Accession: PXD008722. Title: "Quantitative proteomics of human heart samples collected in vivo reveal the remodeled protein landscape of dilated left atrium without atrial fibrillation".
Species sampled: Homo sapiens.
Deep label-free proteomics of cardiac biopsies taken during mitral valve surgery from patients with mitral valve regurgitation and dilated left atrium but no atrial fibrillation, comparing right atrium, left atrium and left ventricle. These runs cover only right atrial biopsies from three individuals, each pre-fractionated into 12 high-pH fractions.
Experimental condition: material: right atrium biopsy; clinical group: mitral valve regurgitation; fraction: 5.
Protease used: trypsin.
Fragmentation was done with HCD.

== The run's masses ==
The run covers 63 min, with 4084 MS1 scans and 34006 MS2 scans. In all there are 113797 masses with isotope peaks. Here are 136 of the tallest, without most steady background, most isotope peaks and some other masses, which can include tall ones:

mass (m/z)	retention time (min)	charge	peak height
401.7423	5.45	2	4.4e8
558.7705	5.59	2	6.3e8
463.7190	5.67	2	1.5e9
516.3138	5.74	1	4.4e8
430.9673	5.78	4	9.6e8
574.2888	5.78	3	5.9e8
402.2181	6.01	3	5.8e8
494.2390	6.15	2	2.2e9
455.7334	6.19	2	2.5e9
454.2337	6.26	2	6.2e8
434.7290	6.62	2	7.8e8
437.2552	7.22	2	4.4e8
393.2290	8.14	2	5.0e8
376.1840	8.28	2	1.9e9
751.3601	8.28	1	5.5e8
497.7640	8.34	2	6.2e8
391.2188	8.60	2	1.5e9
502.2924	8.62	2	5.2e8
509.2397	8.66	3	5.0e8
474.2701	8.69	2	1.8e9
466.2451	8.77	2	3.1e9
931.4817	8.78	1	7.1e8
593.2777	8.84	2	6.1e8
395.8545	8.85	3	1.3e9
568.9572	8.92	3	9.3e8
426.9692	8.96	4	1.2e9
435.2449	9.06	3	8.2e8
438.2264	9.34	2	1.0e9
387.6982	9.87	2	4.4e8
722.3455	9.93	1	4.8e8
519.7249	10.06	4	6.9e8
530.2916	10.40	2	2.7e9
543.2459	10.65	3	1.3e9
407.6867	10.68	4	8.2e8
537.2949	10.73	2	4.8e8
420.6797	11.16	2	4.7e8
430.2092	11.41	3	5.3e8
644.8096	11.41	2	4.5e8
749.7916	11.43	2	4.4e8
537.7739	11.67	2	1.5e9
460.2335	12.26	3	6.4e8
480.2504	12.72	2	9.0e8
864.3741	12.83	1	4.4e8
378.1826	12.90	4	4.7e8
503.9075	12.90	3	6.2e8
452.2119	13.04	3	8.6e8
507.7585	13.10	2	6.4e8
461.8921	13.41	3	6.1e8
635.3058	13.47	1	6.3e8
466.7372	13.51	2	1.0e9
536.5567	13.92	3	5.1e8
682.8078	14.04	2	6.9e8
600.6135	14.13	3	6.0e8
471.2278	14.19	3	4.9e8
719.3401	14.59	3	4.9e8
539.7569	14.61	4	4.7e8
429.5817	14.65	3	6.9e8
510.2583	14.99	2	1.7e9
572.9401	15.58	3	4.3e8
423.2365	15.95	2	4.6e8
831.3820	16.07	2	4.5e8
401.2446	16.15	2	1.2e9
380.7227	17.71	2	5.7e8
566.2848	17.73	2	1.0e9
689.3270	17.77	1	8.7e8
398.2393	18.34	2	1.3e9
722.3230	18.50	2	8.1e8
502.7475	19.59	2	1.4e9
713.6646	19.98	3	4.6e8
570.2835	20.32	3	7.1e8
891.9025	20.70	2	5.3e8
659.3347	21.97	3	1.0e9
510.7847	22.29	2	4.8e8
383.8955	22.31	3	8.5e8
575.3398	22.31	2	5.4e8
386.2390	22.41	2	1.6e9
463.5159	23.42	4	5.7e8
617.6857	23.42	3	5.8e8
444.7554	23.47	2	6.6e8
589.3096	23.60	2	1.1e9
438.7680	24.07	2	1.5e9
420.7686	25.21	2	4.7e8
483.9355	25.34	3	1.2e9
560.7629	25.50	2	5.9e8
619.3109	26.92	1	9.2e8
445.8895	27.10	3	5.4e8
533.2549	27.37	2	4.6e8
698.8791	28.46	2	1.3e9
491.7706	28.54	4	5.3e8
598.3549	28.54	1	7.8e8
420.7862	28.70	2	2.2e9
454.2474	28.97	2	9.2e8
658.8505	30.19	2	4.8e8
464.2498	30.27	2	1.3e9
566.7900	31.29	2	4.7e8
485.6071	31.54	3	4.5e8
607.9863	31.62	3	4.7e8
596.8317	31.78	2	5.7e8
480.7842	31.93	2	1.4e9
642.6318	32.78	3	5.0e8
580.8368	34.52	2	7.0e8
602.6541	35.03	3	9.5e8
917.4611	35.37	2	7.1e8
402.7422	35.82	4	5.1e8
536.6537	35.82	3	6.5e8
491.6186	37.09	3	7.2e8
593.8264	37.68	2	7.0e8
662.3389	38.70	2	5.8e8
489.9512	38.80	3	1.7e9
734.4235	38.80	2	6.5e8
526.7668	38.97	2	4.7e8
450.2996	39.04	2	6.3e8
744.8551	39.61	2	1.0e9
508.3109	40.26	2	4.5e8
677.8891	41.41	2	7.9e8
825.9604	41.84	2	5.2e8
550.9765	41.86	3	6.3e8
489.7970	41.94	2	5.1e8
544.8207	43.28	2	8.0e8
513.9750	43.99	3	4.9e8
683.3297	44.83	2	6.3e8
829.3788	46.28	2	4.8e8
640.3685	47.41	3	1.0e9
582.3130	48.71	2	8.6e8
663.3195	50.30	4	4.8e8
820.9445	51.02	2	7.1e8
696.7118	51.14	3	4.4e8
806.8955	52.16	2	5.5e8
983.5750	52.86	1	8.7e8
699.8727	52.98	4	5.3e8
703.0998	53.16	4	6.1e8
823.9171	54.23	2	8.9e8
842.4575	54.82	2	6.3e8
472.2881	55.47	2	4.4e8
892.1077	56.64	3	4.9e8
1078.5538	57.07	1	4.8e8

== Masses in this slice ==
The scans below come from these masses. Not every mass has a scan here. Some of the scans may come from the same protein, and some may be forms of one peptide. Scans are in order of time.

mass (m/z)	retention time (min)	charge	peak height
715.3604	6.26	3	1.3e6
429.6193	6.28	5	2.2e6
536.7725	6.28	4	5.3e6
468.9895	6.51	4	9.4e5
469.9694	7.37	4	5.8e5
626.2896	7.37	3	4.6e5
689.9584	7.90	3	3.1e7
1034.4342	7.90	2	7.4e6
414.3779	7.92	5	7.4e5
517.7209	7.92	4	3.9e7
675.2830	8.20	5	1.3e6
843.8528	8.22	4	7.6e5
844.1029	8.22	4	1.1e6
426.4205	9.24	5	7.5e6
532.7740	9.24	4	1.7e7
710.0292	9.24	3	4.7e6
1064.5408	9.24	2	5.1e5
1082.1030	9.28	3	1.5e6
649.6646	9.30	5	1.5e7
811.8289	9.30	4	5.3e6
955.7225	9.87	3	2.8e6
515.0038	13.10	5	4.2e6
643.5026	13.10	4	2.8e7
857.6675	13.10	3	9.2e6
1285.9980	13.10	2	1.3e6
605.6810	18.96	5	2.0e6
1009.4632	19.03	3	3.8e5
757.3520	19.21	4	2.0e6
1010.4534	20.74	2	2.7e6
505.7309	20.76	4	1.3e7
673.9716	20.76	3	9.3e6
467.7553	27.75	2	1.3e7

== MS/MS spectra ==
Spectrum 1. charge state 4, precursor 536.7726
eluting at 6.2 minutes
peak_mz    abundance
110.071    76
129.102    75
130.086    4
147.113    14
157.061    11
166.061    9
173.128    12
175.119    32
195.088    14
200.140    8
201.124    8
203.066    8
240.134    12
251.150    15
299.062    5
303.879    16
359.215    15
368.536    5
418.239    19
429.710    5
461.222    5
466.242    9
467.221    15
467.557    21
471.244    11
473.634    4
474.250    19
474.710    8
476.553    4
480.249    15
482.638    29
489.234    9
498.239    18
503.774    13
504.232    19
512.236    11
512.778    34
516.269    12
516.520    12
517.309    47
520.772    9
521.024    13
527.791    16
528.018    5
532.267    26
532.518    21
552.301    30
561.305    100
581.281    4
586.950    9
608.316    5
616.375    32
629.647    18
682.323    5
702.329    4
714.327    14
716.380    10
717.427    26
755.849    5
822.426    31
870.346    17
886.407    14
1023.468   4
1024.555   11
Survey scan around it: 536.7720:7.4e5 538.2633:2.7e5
Assignment: GSIKEM[+15.9949]SHHPP[+15.9949]GHTVVKDR, probability 70%
From: Sarcoplasmic reticulum histidine-rich calcium-binding protein (HRC, P23327), if the peptide is right
Fragment ions: imm H = 110.071, internal SI-CO = 173.128, y1 = 175.119, internal GH = 195.088, internal SI = 201.124, b3-H2O = 240.134, y6++ = 359.215, y3 = 418.239, b13+++ = 476.553, y9-H2O++ = 503.774, b9++ = 512.236, y9++ = 512.778, y4 = 517.309, p-CH4SO++++ = 520.772, p-CH4SO++++ isotope = 521.024, p-H2O++++ = 532.267, p-NH3++++ = 532.518, y10-H2O++ = 552.301, y10++ = 561.305, y15+++ = 586.950, y5 = 616.375, y16+++ = 629.647, b13++ = 714.327, y6 = 717.427, b14-H2O++ = 755.849, b8 = 886.407, b9 = 1023.468, y9 = 1024.555

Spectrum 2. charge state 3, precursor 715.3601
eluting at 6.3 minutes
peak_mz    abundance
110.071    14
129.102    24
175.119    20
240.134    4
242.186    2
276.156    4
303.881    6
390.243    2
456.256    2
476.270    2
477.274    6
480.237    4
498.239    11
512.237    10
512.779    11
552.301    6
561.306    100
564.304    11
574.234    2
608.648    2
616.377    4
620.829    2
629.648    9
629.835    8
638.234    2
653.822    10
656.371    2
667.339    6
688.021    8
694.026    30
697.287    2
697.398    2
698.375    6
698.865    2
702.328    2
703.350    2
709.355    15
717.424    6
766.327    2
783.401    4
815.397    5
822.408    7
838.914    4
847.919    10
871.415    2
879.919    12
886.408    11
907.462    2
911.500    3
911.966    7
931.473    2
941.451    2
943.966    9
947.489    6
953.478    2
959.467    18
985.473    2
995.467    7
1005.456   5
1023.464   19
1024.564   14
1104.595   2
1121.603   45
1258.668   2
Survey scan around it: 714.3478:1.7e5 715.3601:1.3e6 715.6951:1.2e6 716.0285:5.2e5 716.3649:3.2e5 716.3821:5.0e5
Assignment: GSIKEM[+15.9949]SHHPP[+15.9949]GHTVVKDR, probability 90%
From: Sarcoplasmic reticulum histidine-rich calcium-binding protein (HRC, P23327)
Fragment ions: imm H = 110.071, y1 = 175.119, b3-H2O = 240.134, internal IK = 242.186, y8++ = 456.256, b9++ = 512.237, y9++ = 512.779, y10-H2O++ = 552.301, y10++ = 561.306, y5 = 616.377, y11-H2O++ = 620.829, y16+++ = 629.648, y11++ = 629.835, y17+++ = 667.339, p-CH4SO+++ = 694.026, p-H2O+++ = 709.355, y6 = 717.424, y14-CH4SO++ = 783.401, y14++ = 815.397, b8-CH4SO = 822.408, y15-CH4SO++ = 847.919, y15++ = 879.919, b8 = 886.408, y8 = 911.500, y16-CH4SO++ = 911.966, y16++ = 943.966, b9-CH4SO = 959.467, b18++ = 985.473, a9 = 995.467, b9-H2O = 1005.456, b9 = 1023.464, y10 = 1121.603, y11 = 1258.668

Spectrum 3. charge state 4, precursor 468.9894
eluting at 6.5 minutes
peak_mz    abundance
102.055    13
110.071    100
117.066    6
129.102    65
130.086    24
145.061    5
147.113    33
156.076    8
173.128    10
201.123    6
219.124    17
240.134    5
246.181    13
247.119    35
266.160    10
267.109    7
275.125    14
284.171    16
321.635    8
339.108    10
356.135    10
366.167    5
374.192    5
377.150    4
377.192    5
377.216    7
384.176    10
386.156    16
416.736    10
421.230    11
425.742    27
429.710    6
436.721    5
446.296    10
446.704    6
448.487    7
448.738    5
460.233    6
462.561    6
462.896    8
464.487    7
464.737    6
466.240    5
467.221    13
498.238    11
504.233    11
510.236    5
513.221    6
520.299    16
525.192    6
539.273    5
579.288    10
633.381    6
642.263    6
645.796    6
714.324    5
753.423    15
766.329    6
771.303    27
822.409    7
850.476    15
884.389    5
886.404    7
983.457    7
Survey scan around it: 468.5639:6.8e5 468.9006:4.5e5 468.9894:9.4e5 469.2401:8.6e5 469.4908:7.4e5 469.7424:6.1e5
Compared with scan 2, the neutral mass is about 271.13 Da lighter. Shared peaks include that scan's b8. Moved by the same mass, divided by the ion's charge: scan 2's y6 to 446.296 (y4 here), y9++ to 377.216 (y7++ here), y10 to 850.476 (y8 here), y10++ to 425.742 (y8++ here), y16+++ to 539.273 (y14+++ here).
Assignment: GSIKEM[+15.9949]SHHPP[+15.9949]GHTVVK, probability 70%
From: Sarcoplasmic reticulum histidine-rich calcium-binding protein (HRC, P23327), if the peptide is right
Fragment ions: imm E = 102.055, imm H = 110.071, a2 = 117.066, y1-H2O = 129.102, y1-NH3 = 130.086, b2 = 145.061, y1 = 147.113, y3++ = 173.128, internal SI = 201.123, b3-H2O = 240.134, y2 = 246.181, internal HH = 275.125, y7++ = 377.216, y8-H2O++ = 416.736, y8++ = 425.742, y4 = 446.296, p-H2O++++ = 464.487, p-NH3++++ = 464.737, b14+++ = 510.236, y14+++ = 539.273, b12++ = 645.796, b13++ = 714.324, y7 = 753.423, b8-CH4SO = 822.409, y8 = 850.476, b8 = 886.404

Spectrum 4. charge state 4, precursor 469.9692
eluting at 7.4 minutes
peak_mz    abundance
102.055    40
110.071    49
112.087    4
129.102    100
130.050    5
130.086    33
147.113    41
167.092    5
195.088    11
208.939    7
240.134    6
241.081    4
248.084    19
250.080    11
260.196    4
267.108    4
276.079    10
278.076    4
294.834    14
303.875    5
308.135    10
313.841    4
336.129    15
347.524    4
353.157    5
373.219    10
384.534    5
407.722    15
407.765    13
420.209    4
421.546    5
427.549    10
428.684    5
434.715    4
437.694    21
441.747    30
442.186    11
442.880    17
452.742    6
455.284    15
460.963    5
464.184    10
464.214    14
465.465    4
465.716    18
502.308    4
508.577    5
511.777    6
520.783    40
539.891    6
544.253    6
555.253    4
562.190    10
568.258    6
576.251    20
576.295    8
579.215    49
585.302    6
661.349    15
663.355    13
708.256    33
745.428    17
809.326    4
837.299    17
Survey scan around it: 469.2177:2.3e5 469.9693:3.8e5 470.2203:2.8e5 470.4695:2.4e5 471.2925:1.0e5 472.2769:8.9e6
Assignment: [-17.0265]-QSHQDEETGHGQRGSIK, probability 99%
From: Sarcoplasmic reticulum histidine-rich calcium-binding protein (HRC, P23327)
Fragment ions: imm E = 102.055, imm H = 110.071, imm R-NH3 = 112.087, y1-H2O = 129.102, y1-NH3 = 130.086, y1 = 147.113, internal GH-CO = 167.092, internal GH = 195.088, y2 = 260.196, y8+++ = 294.834, a3 = 308.135, y9+++ = 313.841, b3 = 336.129, y10+++ = 347.524, internal SHQ = 353.157, y7++ = 373.219, y8++ = 441.747, b4 = 464.184, p-H2O++++ = 465.465, p-NH3++++ = 465.716, y10-H2O++ = 511.777, y10++ = 520.783, b15+++ = 539.891, b5-NH3 = 562.190, y11-H2O++ = 576.295, b5 = 579.215, y11++ = 585.302, b6 = 708.256, y7 = 745.428, b15++ = 809.326, b7 = 837.299

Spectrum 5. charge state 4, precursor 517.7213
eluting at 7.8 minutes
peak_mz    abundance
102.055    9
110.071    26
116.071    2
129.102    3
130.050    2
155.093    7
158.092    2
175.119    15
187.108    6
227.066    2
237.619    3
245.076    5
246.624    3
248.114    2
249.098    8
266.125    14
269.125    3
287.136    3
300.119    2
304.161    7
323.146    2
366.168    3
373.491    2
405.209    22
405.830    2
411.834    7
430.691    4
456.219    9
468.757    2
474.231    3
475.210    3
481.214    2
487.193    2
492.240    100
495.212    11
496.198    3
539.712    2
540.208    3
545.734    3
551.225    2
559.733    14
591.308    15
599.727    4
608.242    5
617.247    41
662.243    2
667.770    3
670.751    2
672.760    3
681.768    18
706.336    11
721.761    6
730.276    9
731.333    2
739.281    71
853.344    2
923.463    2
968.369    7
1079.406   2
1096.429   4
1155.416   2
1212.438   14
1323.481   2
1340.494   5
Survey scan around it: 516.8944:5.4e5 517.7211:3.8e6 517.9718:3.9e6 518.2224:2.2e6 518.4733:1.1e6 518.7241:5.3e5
Assignment: HQGHRDEEEDEDVSTER, probability 99%
From: Sarcoplasmic reticulum histidine-rich calcium-binding protein (HRC, P23327)
Fragment ions: imm E = 102.055, imm H = 110.071, y1-NH3 = 158.092, y1 = 175.119, internal VS = 187.108, internal DE-H2O = 227.066, y4-H2O++ = 237.619, internal DE = 245.076, y4++ = 246.624, b2-H2O = 248.114, b2-NH3 = 249.098, b2 = 266.125, y2-NH3 = 287.136, y2 = 304.161, b3 = 323.146, b6++ = 366.168, b9+++ = 373.491, y3 = 405.209, b10+++ = 411.834, b7++ = 430.691, y4-H2O = 474.231, y4-NH3 = 475.210, y4 = 492.240, b8++ = 495.212, b9-NH3++ = 551.225, b9++ = 559.733, y5 = 591.308, b10-H2O++ = 608.242, b10++ = 617.247, b11-H2O++ = 672.760, b11++ = 681.768, y6 = 706.336, b12-H2O++ = 730.276, b6 = 731.333, b12++ = 739.281

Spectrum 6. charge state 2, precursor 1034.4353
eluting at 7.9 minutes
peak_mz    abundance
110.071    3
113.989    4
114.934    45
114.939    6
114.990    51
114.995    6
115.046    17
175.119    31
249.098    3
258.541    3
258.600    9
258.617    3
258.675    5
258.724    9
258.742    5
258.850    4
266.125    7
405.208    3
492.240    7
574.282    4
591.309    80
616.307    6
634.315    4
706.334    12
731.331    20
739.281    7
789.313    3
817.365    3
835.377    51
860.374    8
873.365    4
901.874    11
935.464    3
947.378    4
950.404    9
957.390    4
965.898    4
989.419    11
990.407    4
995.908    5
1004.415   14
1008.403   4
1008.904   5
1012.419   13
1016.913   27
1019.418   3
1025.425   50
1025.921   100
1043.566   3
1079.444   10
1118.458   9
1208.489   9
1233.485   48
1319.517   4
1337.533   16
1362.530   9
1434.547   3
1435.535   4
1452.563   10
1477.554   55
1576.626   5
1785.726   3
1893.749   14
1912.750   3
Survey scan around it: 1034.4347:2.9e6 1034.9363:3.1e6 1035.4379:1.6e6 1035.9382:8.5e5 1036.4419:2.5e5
The same neutral mass as scan 5, in a different charge state and at about the same time. The peaks in common include that scan's b2, b6, b12++, y1, y3, y4, y5 and y6.
Assignment: HQGHRDEEEDEDVSTER, probability 99%
From: Sarcoplasmic reticulum histidine-rich calcium-binding protein (HRC, P23327)
Fragment ions: imm H = 110.071, y1 = 175.119, b2-NH3 = 249.098, b2 = 266.125, y3 = 405.208, y4 = 492.240, y5-NH3 = 574.282, y5 = 591.309, b5 = 616.307, y6 = 706.334, b6 = 731.331, b12++ = 739.281, y7-H2O = 817.365, y7 = 835.377, b7 = 860.374, y14++ = 873.365, y15++ = 901.874, b16++ = 947.378, y8 = 950.404, y16-NH3++ = 957.390, y16++ = 965.898, b8 = 989.419, p-H2O++ = 1025.425, p-NH3++ = 1025.921, y9 = 1079.444, b9 = 1118.458, y10 = 1208.489, b10 = 1233.485, y11-H2O = 1319.517, y11 = 1337.533, b11 = 1362.530, y12-H2O = 1434.547, y12-NH3 = 1435.535, y12 = 1452.563, b12 = 1477.554, b13 = 1576.626, y15-NH3 = 1785.726, b16 = 1893.749

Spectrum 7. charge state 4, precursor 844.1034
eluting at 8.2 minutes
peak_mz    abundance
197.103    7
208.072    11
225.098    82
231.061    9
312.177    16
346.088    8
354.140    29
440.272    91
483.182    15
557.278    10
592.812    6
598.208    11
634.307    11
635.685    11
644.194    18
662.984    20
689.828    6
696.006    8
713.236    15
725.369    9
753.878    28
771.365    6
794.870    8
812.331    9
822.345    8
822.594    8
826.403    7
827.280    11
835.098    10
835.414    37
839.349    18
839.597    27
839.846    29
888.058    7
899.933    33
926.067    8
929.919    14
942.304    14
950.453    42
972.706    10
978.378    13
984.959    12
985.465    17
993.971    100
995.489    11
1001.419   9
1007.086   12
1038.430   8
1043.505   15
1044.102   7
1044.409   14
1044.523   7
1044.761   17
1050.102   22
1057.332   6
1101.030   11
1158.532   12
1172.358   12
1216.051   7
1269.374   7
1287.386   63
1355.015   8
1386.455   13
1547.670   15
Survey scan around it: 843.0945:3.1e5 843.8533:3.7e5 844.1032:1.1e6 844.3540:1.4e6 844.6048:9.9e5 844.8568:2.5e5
Assignment: SHEEDDNDDDDVSTEYGHQAHRHQDHRK selected as M+1, probability 99%
From: Sarcoplasmic reticulum histidine-rich calcium-binding protein (HRC, P23327)
Fragment ions: a2 = 197.103, b2 = 225.098, internal DD = 231.061, internal DDD = 346.088, b3 = 354.140, y3 = 440.272, b4 = 483.182, y13+++ = 557.278, y9++ = 592.812, b5 = 598.208, b11-NH3++ = 635.685, b11++ = 644.194, y16+++ = 662.984, y17+++ = 696.006, b6 = 713.236, y11++ = 725.369, y12++ = 753.878, y13-H2O++ = 826.403, b7 = 827.280, y13++ = 835.414, p-H2O++++ = 839.349, p-NH3++++ = 839.597, p-NH3++++ isotope = 839.846, y14++ = 899.933, b8 = 942.304, y15++ = 950.453, b25+++ = 978.378, y16-H2O++ = 984.959, y16-NH3++ = 985.465, y16++ = 993.971, y25+++ = 1007.086, y17++ = 1043.505, y26+++ = 1050.102, b9 = 1057.332, y19++ = 1158.532, b10 = 1172.358, y20++ = 1216.051, b11-H2O = 1269.374, b11 = 1287.386, b12 = 1386.455

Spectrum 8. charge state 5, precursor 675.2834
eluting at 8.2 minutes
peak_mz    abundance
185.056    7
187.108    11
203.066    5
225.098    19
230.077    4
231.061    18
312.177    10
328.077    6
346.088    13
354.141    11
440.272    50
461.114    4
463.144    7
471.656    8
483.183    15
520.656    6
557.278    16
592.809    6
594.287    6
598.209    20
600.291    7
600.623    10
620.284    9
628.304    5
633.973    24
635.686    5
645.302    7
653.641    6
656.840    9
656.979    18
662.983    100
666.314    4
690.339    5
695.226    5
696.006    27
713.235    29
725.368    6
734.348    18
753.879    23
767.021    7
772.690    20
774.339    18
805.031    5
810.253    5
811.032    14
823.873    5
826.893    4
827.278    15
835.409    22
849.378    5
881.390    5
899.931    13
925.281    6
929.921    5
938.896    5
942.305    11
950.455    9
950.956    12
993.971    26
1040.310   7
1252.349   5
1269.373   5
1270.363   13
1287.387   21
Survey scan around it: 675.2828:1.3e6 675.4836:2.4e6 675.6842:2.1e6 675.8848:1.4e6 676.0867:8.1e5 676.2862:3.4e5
Assignment: SHEEDDNDDDDVSTEYGHQAHRHQDHRK, probability 99%
From: Sarcoplasmic reticulum histidine-rich calcium-binding protein (HRC, P23327)
Fragment ions: internal VS = 187.108, internal DD-CO = 203.066, b2 = 225.098, internal DN = 230.077, internal DD = 231.061, internal DDD = 346.088, b3 = 354.141, y3 = 440.272, internal DDDD = 461.114, b8-NH3++ = 463.144, b8++ = 471.656, b4 = 483.183, b9-NH3++ = 520.656, y13+++ = 557.278, y9++ = 592.809, b5 = 598.209, y14+++ = 600.291, y14+++ isotope = 600.623, y15+++ = 633.973, b11-NH3++ = 635.686, y10++ = 656.840, y16+++ = 662.983, b6-H2O = 695.226, y17+++ = 696.006, b6 = 713.235, y11++ = 725.368, y18+++ = 734.348, y12++ = 753.879, y19+++ = 772.690, b7-NH3 = 810.253, y20+++ = 811.032, y13-NH3++ = 826.893, b7 = 827.278, y13++ = 835.409, y21+++ = 849.378, y14++ = 899.931, b8-NH3 = 925.281, b8 = 942.305, y15++ = 950.455, y15++ isotope = 950.956, y16++ = 993.971, b9-NH3 = 1040.310, b11-H2O = 1269.373, b11-NH3 = 1270.363, b11 = 1287.387

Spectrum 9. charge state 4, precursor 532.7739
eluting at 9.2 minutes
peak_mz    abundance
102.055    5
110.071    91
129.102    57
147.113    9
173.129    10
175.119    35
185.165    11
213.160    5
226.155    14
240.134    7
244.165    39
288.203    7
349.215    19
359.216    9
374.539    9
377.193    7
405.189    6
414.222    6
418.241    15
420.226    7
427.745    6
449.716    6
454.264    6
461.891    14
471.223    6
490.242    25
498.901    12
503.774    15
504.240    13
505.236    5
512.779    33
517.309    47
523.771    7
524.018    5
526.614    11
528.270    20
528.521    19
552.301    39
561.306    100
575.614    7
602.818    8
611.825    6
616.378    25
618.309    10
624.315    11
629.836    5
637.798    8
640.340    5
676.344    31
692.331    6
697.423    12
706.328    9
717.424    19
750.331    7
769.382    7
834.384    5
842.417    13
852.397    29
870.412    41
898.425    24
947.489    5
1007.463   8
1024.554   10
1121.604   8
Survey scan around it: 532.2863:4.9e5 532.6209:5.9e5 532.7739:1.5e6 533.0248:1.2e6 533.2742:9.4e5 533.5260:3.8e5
Compared with scan 2, this peptide measures about 15.99 Da lighter. Shared peaks include that scan's y1, y5, y6, y9++, y10, y10++ and y11++. Shifted by that mass, divided by the ion's charge: scan 2's b8 to 870.412, b9 to 1007.463, b9++ to 504.240, y16+++ to 624.315.
Assignment: GSIKEMSHHPP[+15.9949]GHTVVKDR, probability 98%
From: Sarcoplasmic reticulum histidine-rich calcium-binding protein (HRC, P23327)
Fragment ions: imm E = 102.055, imm H = 110.071, y1 = 175.119, b3-H2O = 240.134, y6++ = 359.216, y10+++ = 374.539, internal HPP[+15.9949]G = 405.189, y3 = 418.241, y11+++ = 420.226, y7++ = 427.745, b13+++ = 471.223, y9-H2O++ = 503.774, b9++ = 504.240, y9++ = 512.779, y4 = 517.309, p-H2O++++ = 528.270, p-NH3++++ = 528.521, y10-H2O++ = 552.301, y10++ = 561.306, y5 = 616.378, y16+++ = 624.315, y11++ = 629.836, b12++ = 637.798, b13++ = 706.328, y6 = 717.424, a8 = 842.417, b8-H2O = 852.397, b8 = 870.412, b9 = 1007.463, y9 = 1024.554, y10 = 1121.604
Another precursor seems to contribute: KRPEEEEPKVEPK (3+), giving y1 = 147.113, y2 = 244.165, b5 = 640.340, y6 = 697.423, b6 = 769.382, b7 = 898.425

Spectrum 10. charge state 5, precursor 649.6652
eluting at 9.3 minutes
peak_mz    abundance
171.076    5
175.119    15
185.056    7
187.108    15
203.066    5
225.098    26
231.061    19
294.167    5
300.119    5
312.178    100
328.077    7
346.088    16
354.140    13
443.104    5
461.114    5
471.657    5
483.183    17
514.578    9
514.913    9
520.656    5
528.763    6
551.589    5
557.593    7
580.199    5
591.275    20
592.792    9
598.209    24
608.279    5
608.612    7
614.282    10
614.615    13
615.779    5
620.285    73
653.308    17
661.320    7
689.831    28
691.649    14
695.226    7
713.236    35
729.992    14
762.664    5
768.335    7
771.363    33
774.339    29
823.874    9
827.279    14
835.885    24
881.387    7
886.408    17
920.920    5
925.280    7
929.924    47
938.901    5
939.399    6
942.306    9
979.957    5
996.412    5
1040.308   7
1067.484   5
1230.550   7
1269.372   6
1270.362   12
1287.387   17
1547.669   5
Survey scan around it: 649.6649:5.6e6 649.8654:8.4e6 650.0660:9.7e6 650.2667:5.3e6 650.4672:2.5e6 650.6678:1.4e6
Against scan 8, this peptide measures about 128.09 Da lighter. The peaks in common include scan 8's b3, b4, b5, b6, b7, b8, b8++ and b11. Moved by the same mass, divided by the ion's charge: that scan's y3 to 312.178 (y2 here), y9++ to 528.763 (y8++ here), y10++ to 592.792 (y9++ here), y11++ to 661.320 (y10++ here), y12++ to 689.831 (y11++ here).
Assignment: SHEEDDNDDDDVSTEYGHQAHRHQDHR, probability 99%
From: Sarcoplasmic reticulum histidine-rich calcium-binding protein (HRC, P23327)
Fragment ions: y1 = 175.119, internal VS = 187.108, internal DD-CO = 203.066, b2 = 225.098, internal DD = 231.061, y2-H2O = 294.167, y2 = 312.178, internal DDD = 346.088, b3 = 354.140, internal DDDD = 461.114, b8++ = 471.657, b4 = 483.183, y12+++ = 514.578, y12+++ isotope = 514.913, b9-NH3++ = 520.656, y8++ = 528.763, y13+++ = 557.593, b5-H2O = 580.199, y14+++ = 591.275, y9++ = 592.792, b5 = 598.209, y15+++ = 620.285, y16+++ = 653.308, y10++ = 661.320, y11++ = 689.831, y17+++ = 691.649, b6-H2O = 695.226, b6 = 713.236, y18+++ = 729.992, y19+++ = 768.335, y12++ = 771.363, b7 = 827.279, y13++ = 835.885, y14++ = 886.408, y15-H2O++ = 920.920, b8-NH3 = 925.280, y15++ = 929.924, b8 = 942.306, b9-NH3 = 1040.308, b11-H2O = 1269.372, b11-NH3 = 1270.362, b11 = 1287.387

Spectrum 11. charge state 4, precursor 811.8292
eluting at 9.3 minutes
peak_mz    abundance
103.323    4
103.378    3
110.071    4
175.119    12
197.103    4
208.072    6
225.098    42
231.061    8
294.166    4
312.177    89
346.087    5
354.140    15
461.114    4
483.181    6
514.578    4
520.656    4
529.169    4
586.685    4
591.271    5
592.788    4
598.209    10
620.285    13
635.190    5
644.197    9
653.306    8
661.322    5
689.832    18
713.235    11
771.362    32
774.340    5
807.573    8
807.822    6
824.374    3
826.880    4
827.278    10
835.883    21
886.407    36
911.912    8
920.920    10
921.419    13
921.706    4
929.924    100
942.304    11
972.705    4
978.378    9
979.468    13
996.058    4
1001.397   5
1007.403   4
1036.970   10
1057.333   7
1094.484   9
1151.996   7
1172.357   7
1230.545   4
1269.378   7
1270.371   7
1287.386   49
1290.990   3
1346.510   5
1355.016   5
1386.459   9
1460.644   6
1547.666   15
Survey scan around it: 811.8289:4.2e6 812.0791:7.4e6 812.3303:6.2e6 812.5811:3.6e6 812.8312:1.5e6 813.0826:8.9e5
Same neutral mass as scan 10, in a different charge state and at about the same time. The peaks in common include scan 10's y12++, y12+++, y13++, y14++, y14+++, y15++, y15+++ and y16+++.
Assignment: SHEEDDNDDDDVSTEYGHQAHRHQDHR, probability 99%
From: Sarcoplasmic reticulum histidine-rich calcium-binding protein (HRC, P23327)
Fragment ions: imm H = 110.071, y1 = 175.119, a2 = 197.103, b2 = 225.098, internal DD = 231.061, y2-H2O = 294.166, y2 = 312.177, internal DDD = 346.087, b3 = 354.140, internal DDDD = 461.114, b4 = 483.181, y12+++ = 514.578, b9-NH3++ = 520.656, b9++ = 529.169, b10++ = 586.685, y14+++ = 591.271, y9++ = 592.788, b5 = 598.209, y15+++ = 620.285, b11-H2O++ = 635.190, b11++ = 644.197, y16+++ = 653.306, y10++ = 661.322, y11++ = 689.832, b6 = 713.235, y12++ = 771.362, p-NH3++++ = 807.573, p-NH3++++ isotope = 807.822, y13-H2O++ = 826.880, b7 = 827.278, y13++ = 835.883, y14++ = 886.407, y15-H2O++ = 920.920, y15-H2O++ isotope = 921.419, y15++ = 929.924, b8 = 942.304, b25+++ = 978.378, y25+++ = 1007.403, y17++ = 1036.970, b9 = 1057.333, y18++ = 1094.484, y19++ = 1151.996, b10 = 1172.357, b11-H2O = 1269.378, b11-H2O isotope = 1270.371, b11 = 1287.386, b12 = 1386.459

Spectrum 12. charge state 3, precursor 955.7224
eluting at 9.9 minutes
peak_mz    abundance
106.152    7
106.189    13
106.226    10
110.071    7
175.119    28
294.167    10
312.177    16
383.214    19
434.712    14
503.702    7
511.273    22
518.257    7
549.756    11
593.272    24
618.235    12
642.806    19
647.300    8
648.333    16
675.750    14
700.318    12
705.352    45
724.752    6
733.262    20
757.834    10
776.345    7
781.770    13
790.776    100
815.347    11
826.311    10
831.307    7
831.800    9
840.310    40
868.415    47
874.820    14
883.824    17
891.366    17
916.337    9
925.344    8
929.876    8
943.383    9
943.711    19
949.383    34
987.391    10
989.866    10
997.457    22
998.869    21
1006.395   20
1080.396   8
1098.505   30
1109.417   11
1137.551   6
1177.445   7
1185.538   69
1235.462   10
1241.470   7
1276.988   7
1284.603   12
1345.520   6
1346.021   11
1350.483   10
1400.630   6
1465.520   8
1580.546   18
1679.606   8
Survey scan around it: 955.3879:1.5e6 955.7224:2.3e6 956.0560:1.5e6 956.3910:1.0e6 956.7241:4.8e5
Assignment: HRSHEEDDNDDDDVSTEYGHQAHR selected as M+1, probability 99%
From: Sarcoplasmic reticulum histidine-rich calcium-binding protein (HRC, P23327)
Fragment ions: imm H = 110.071, y1 = 175.119, b2 = 294.167, y2 = 312.177, y3 = 383.214, y7++ = 434.712, b8++ = 503.702, y4 = 511.273, b4 = 518.257, y9++ = 549.756, y10++ = 593.272, b10++ = 618.235, y11++ = 642.806, b5 = 647.300, y5 = 648.333, b11++ = 675.750, y12++ = 700.318, y6 = 705.352, b12-NH3++ = 724.752, b12++ = 733.262, y13++ = 757.834, b6 = 776.345, b13-H2O++ = 781.770, b13++ = 790.776, y14++ = 815.347, b14-H2O++ = 831.307, b14-NH3++ = 831.800, b14++ = 840.310, y7 = 868.415, b15-H2O++ = 874.820, b15++ = 883.824, b7 = 891.366, b16-H2O++ = 925.344, y16++ = 929.876, p-H2O+++ = 949.383, y17++ = 987.391, b17-H2O++ = 989.866, y8 = 997.457, b17++ = 998.869, b8 = 1006.395, b18++ = 1080.396, y9 = 1098.505, b20++ = 1177.445, y10 = 1185.538, b10 = 1235.462, b21++ = 1241.470, b22++ = 1276.988, y11 = 1284.603, b23++ = 1345.520, b23++ isotope = 1346.021, b11 = 1350.483, b12 = 1465.520, b13 = 1580.546, b14 = 1679.606

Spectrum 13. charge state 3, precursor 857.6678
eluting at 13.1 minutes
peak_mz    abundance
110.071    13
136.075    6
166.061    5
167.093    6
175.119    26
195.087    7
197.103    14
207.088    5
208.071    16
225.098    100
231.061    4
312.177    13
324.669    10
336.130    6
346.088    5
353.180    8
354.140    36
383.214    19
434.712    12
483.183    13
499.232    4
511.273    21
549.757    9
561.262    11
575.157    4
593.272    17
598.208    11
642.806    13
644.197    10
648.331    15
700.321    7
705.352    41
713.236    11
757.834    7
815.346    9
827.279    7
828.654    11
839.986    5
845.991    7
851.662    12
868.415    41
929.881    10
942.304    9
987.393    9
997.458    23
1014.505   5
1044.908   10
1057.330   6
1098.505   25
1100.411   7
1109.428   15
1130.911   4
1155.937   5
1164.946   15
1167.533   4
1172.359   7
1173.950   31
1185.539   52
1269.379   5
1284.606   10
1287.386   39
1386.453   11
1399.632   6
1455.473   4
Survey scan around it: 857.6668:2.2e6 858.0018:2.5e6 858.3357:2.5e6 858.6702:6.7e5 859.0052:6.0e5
Against scan 11, this peptide measures about 673.31 Da lighter. Shared peaks include that scan's b8, b9, b10, b11, b11++, b12, y1 and y2. Shifted by that mass, divided by the ion's charge: that scan's y10++ to 324.669 (y5++ here), y11++ to 353.180 (y6++ here), y12++ to 434.712 (y7++ here), y13++ to 499.232 (y8++ here), y14++ to 549.757 (y9++ here).
Assignment: SHEEDDNDDDDVSTEYGHQAHR, probability 99%
From: Sarcoplasmic reticulum histidine-rich calcium-binding protein (HRC, P23327)
Fragment ions: imm H = 110.071, imm Y = 136.075, internal GH-CO = 167.093, y1 = 175.119, internal GH = 195.087, a2 = 197.103, b2-H2O = 207.088, b2 = 225.098, internal DD = 231.061, y2 = 312.177, y5++ = 324.669, b3-H2O = 336.130, internal DDD = 346.088, y6++ = 353.180, b3 = 354.140, y3 = 383.214, y7++ = 434.712, b4 = 483.183, y8++ = 499.232, y4 = 511.273, y9++ = 549.757, y10++ = 593.272, b5 = 598.208, y11++ = 642.806, b11++ = 644.197, y5 = 648.331, y12++ = 700.321, y6 = 705.352, b6 = 713.236, y13++ = 757.834, y14++ = 815.346, b7 = 827.279, y21+++ = 828.654, p-H2O+++ = 851.662, y7 = 868.415, y16++ = 929.881, b8 = 942.304, y17++ = 987.393, y8 = 997.458, y18++ = 1044.908, b9 = 1057.330, y9 = 1098.505, y19++ = 1109.428, y20-H2O++ = 1164.946, y10-H2O = 1167.533, b10 = 1172.359, y20++ = 1173.950, y10 = 1185.539, b11-H2O = 1269.379, y11 = 1284.606, b11 = 1287.386, b12 = 1386.453, y12 = 1399.632, b13-H2O = 1455.473

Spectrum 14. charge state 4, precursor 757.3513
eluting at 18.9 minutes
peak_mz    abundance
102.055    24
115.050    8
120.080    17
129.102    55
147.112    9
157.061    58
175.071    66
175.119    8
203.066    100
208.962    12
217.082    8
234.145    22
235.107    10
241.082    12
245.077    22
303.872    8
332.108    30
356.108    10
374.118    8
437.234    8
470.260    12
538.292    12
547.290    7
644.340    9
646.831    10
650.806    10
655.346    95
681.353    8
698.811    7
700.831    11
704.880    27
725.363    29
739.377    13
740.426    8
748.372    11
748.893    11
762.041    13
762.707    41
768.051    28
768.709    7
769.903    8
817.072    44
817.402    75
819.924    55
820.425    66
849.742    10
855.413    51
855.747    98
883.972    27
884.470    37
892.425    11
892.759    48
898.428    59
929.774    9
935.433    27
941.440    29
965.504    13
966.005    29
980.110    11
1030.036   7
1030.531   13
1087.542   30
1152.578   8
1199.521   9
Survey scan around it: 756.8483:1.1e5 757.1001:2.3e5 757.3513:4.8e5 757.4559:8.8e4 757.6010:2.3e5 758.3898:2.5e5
Assignment: SDEEDFQDEYKTEVPHHHHHRVPR selected as M+2, probability 99%
From: Sarcoplasmic reticulum histidine-rich calcium-binding protein (HRC, P23327)
Fragment ions: imm E = 102.055, imm F = 120.080, a2 = 175.071, y1 = 175.119, b2 = 203.066, internal DE-CO = 217.082, internal DE = 245.077, b3 = 332.108, internal DEE-H2O = 356.108, internal DEE = 374.118, y10+++ = 437.234, y11+++ = 470.260, y8++ = 538.292, y10-NH3++ = 646.831, y10++ = 655.346, y11++ = 704.880, y17+++ = 725.363, y18+++ = 768.051, y19+++ = 817.072, y19+++ isotope = 817.402, y13++ = 819.924, y13++ isotope = 820.425, y20+++ = 855.413, y20+++ isotope = 855.747, y14++ = 883.972, y14++ isotope = 884.470, y21+++ = 898.428, y22+++ = 941.440, y15++ = 965.504, y15++ isotope = 966.005, y16++ = 1030.036, y16++ isotope = 1030.531, y17++ = 1087.542

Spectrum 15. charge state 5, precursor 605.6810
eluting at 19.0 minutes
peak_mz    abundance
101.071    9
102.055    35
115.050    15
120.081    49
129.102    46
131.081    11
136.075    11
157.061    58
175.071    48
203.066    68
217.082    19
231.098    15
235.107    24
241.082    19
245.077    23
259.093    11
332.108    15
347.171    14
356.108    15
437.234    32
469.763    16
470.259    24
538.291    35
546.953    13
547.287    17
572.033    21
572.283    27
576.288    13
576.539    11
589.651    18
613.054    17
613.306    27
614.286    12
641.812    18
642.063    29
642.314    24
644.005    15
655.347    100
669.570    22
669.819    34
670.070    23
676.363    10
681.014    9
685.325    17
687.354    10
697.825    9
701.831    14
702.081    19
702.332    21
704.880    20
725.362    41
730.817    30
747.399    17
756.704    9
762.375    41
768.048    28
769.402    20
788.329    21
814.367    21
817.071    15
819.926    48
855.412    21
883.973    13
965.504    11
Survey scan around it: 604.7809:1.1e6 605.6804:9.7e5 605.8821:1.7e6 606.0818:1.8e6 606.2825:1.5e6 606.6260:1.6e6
Assignment: SDEEDFQDEYKTEVPHHHHHRVPR, probability 99%
From: Sarcoplasmic reticulum histidine-rich calcium-binding protein (HRC, P23327)
Fragment ions: imm Q = 101.071, imm E = 102.055, imm F = 120.081, imm Y = 136.075, a2 = 175.071, b2 = 203.066, internal DE-CO = 217.082, internal TE = 231.098, internal EE-H2O = 241.082, internal DE = 245.077, internal EE = 259.093, b3 = 332.108, y10+++ = 437.234, y7++ = 469.763, y11+++ = 470.259, y8++ = 538.291, y13+++ = 546.953, y13+++ isotope = 547.287, y14+++ = 589.651, y15+++ = 644.005, y10++ = 655.347, y11++ = 704.880, y17+++ = 725.362, y18+++ = 768.048, y12++ = 769.402, y19+++ = 817.071, y13++ = 819.926, y20+++ = 855.412, y14++ = 883.973, y15++ = 965.504
Another precursor seems to contribute: RQAEEAEEQANTNLSK (3+), giving b5 = 614.286, y6 = 676.363, b6 = 685.325, y7 = 747.399, b7 = 814.367

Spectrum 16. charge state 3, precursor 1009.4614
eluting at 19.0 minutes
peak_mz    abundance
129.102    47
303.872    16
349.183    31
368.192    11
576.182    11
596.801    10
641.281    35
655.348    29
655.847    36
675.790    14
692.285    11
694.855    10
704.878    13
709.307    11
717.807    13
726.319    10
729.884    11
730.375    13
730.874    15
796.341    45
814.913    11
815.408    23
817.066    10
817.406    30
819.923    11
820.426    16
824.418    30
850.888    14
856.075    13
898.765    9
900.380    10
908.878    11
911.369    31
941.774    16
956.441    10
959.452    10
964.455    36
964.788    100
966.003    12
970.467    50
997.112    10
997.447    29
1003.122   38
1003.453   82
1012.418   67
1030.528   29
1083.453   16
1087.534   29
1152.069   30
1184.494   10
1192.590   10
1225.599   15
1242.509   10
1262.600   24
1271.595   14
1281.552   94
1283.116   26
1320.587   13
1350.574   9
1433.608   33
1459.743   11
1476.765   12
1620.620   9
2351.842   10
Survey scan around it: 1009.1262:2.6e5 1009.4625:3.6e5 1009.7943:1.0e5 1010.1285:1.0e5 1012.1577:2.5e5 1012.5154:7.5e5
Assignment: SDEEDFQ[+0.9840]DEYKTEVPHHHHHRVPR selected as M+1, probability 85%
From: Sarcoplasmic reticulum histidine-rich calcium-binding protein (HRC, P23327)
Fragment ions: b5 = 576.182, y10++ = 655.348, y10++ isotope = 655.847, y11++ = 704.878, y13++ = 819.923, y13++ isotope = 820.426, y22+++ = 941.774, p-H2O+++ = 1003.122, p-NH3+++ = 1003.453, y17++ = 1087.534, y18++ = 1152.069, y19++ = 1225.599, y20++ = 1283.116

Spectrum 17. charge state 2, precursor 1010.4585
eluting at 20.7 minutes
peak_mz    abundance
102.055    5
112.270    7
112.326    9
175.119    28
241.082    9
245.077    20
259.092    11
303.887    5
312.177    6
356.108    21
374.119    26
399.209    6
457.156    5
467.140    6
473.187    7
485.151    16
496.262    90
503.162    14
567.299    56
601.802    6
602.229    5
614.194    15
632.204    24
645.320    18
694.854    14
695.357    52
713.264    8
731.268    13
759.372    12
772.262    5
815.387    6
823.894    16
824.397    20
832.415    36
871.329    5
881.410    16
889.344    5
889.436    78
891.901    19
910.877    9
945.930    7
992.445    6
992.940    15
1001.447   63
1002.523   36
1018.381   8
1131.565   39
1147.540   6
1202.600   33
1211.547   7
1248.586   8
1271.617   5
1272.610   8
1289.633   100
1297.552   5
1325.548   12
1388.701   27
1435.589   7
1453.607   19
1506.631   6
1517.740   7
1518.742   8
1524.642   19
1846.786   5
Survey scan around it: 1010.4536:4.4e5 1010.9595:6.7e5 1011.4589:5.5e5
Assignment: EEDEEVSAELGHQAPSHR, probability 99%
From: Sarcoplasmic reticulum histidine-rich calcium-binding protein (HRC, P23327)
Fragment ions: a1 = 102.055, y1 = 175.119, b2-H2O = 241.082, internal ED = 245.077, b2 = 259.092, y2 = 312.177, b3-H2O = 356.108, b3 = 374.119, y3 = 399.209, internal DEEV = 473.187, b4-H2O = 485.151, y4 = 496.262, b4 = 503.162, y5 = 567.299, y11++ = 601.802, b5-H2O = 614.194, b5 = 632.204, y12++ = 645.320, y13++ = 694.854, y6 = 695.357, b6-H2O = 713.264, b6 = 731.268, y14++ = 759.372, y7-NH3 = 815.387, y15++ = 823.894, y15++ isotope = 824.397, y7 = 832.415, b8-H2O = 871.329, y16++ = 881.410, b8 = 889.344, y8 = 889.436, y17++ = 945.930, p-H2O++ = 1001.447, y9 = 1002.523, b9 = 1018.381, y10 = 1131.565, y11 = 1202.600, y12-H2O = 1271.617, y12-NH3 = 1272.610, y12 = 1289.633, a12 = 1297.552, b12 = 1325.548, y13 = 1388.701, b13-H2O = 1435.589, b13 = 1453.607, b14-H2O = 1506.631, y14 = 1517.740, y14 isotope = 1518.742, b14 = 1524.642

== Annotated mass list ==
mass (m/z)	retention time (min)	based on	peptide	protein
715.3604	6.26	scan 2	GSIKEM[+15.9949]SHHPP[+15.9949]GHTVVKDR	HRC
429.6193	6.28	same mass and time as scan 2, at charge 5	GSIKEM[+15.9949]SHHPP[+15.9949]GHTVVKDR	HRC
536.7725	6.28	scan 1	GSIKEM[+15.9949]SHHPP[+15.9949]GHTVVKDR (uncertain)	HRC, if the peptide is right
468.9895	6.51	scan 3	GSIKEM[+15.9949]SHHPP[+15.9949]GHTVVK (uncertain)	HRC, if the peptide is right
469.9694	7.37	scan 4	[-17.0265]-QSHQDEETGHGQRGSIK	HRC
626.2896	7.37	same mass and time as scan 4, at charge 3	[-17.0265]-QSHQDEETGHGQRGSIK	HRC
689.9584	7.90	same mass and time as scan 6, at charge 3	HQGHRDEEEDEDVSTER	HRC
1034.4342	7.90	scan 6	HQGHRDEEEDEDVSTER	HRC
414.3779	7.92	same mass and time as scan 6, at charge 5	HQGHRDEEEDEDVSTER	HRC
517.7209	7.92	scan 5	HQGHRDEEEDEDVSTER	HRC
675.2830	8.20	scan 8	SHEEDDNDDDDVSTEYGHQAHRHQDHRK	HRC
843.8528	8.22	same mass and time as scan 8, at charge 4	SHEEDDNDDDDVSTEYGHQAHRHQDHRK	HRC
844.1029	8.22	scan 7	SHEEDDNDDDDVSTEYGHQAHRHQDHRK selected as M+1	HRC
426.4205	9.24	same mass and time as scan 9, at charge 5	GSIKEMSHHPP[+15.9949]GHTVVKDR	HRC
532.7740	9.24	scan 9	GSIKEMSHHPP[+15.9949]GHTVVKDR	HRC
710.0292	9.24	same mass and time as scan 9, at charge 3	GSIKEMSHHPP[+15.9949]GHTVVKDR	HRC
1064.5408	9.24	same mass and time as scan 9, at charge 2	GSIKEMSHHPP[+15.9949]GHTVVKDR	HRC
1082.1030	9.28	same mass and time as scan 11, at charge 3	SHEEDDNDDDDVSTEYGHQAHRHQDHR	HRC
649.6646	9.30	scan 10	SHEEDDNDDDDVSTEYGHQAHRHQDHR	HRC
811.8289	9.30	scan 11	SHEEDDNDDDDVSTEYGHQAHRHQDHR	HRC
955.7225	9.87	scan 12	HRSHEEDDNDDDDVSTEYGHQAHR selected as M+1	HRC
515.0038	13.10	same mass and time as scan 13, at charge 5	SHEEDDNDDDDVSTEYGHQAHR	HRC
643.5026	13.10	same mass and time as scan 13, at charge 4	SHEEDDNDDDDVSTEYGHQAHR	HRC
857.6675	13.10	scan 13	SHEEDDNDDDDVSTEYGHQAHR	HRC
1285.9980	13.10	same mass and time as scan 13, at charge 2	SHEEDDNDDDDVSTEYGHQAHR	HRC
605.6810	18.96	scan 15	SDEEDFQDEYKTEVPHHHHHRVPR	HRC
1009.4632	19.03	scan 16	SDEEDFQ[+0.9840]DEYKTEVPHHHHHRVPR selected as M+1	HRC
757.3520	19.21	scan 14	SDEEDFQDEYKTEVPHHHHHRVPR selected as M+2	HRC
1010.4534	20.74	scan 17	EEDEEVSAELGHQAPSHR	HRC
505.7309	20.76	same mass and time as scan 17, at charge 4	EEDEEVSAELGHQAPSHR	HRC
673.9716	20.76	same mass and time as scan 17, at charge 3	EEDEEVSAELGHQAPSHR	HRC
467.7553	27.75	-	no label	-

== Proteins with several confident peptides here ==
- Scans 2, 4, 5, 6, 7, 8, 9, 10, 11, 12, 13, 14, 15, 16 and 17: 9 peptides of Sarcoplasmic reticulum histidine-rich calcium-binding protein (HRC, P23327). These scans cover residues 297-326, 345-361 and 401-474 of its 699 residues. Scans 1 and 3 may belong here too.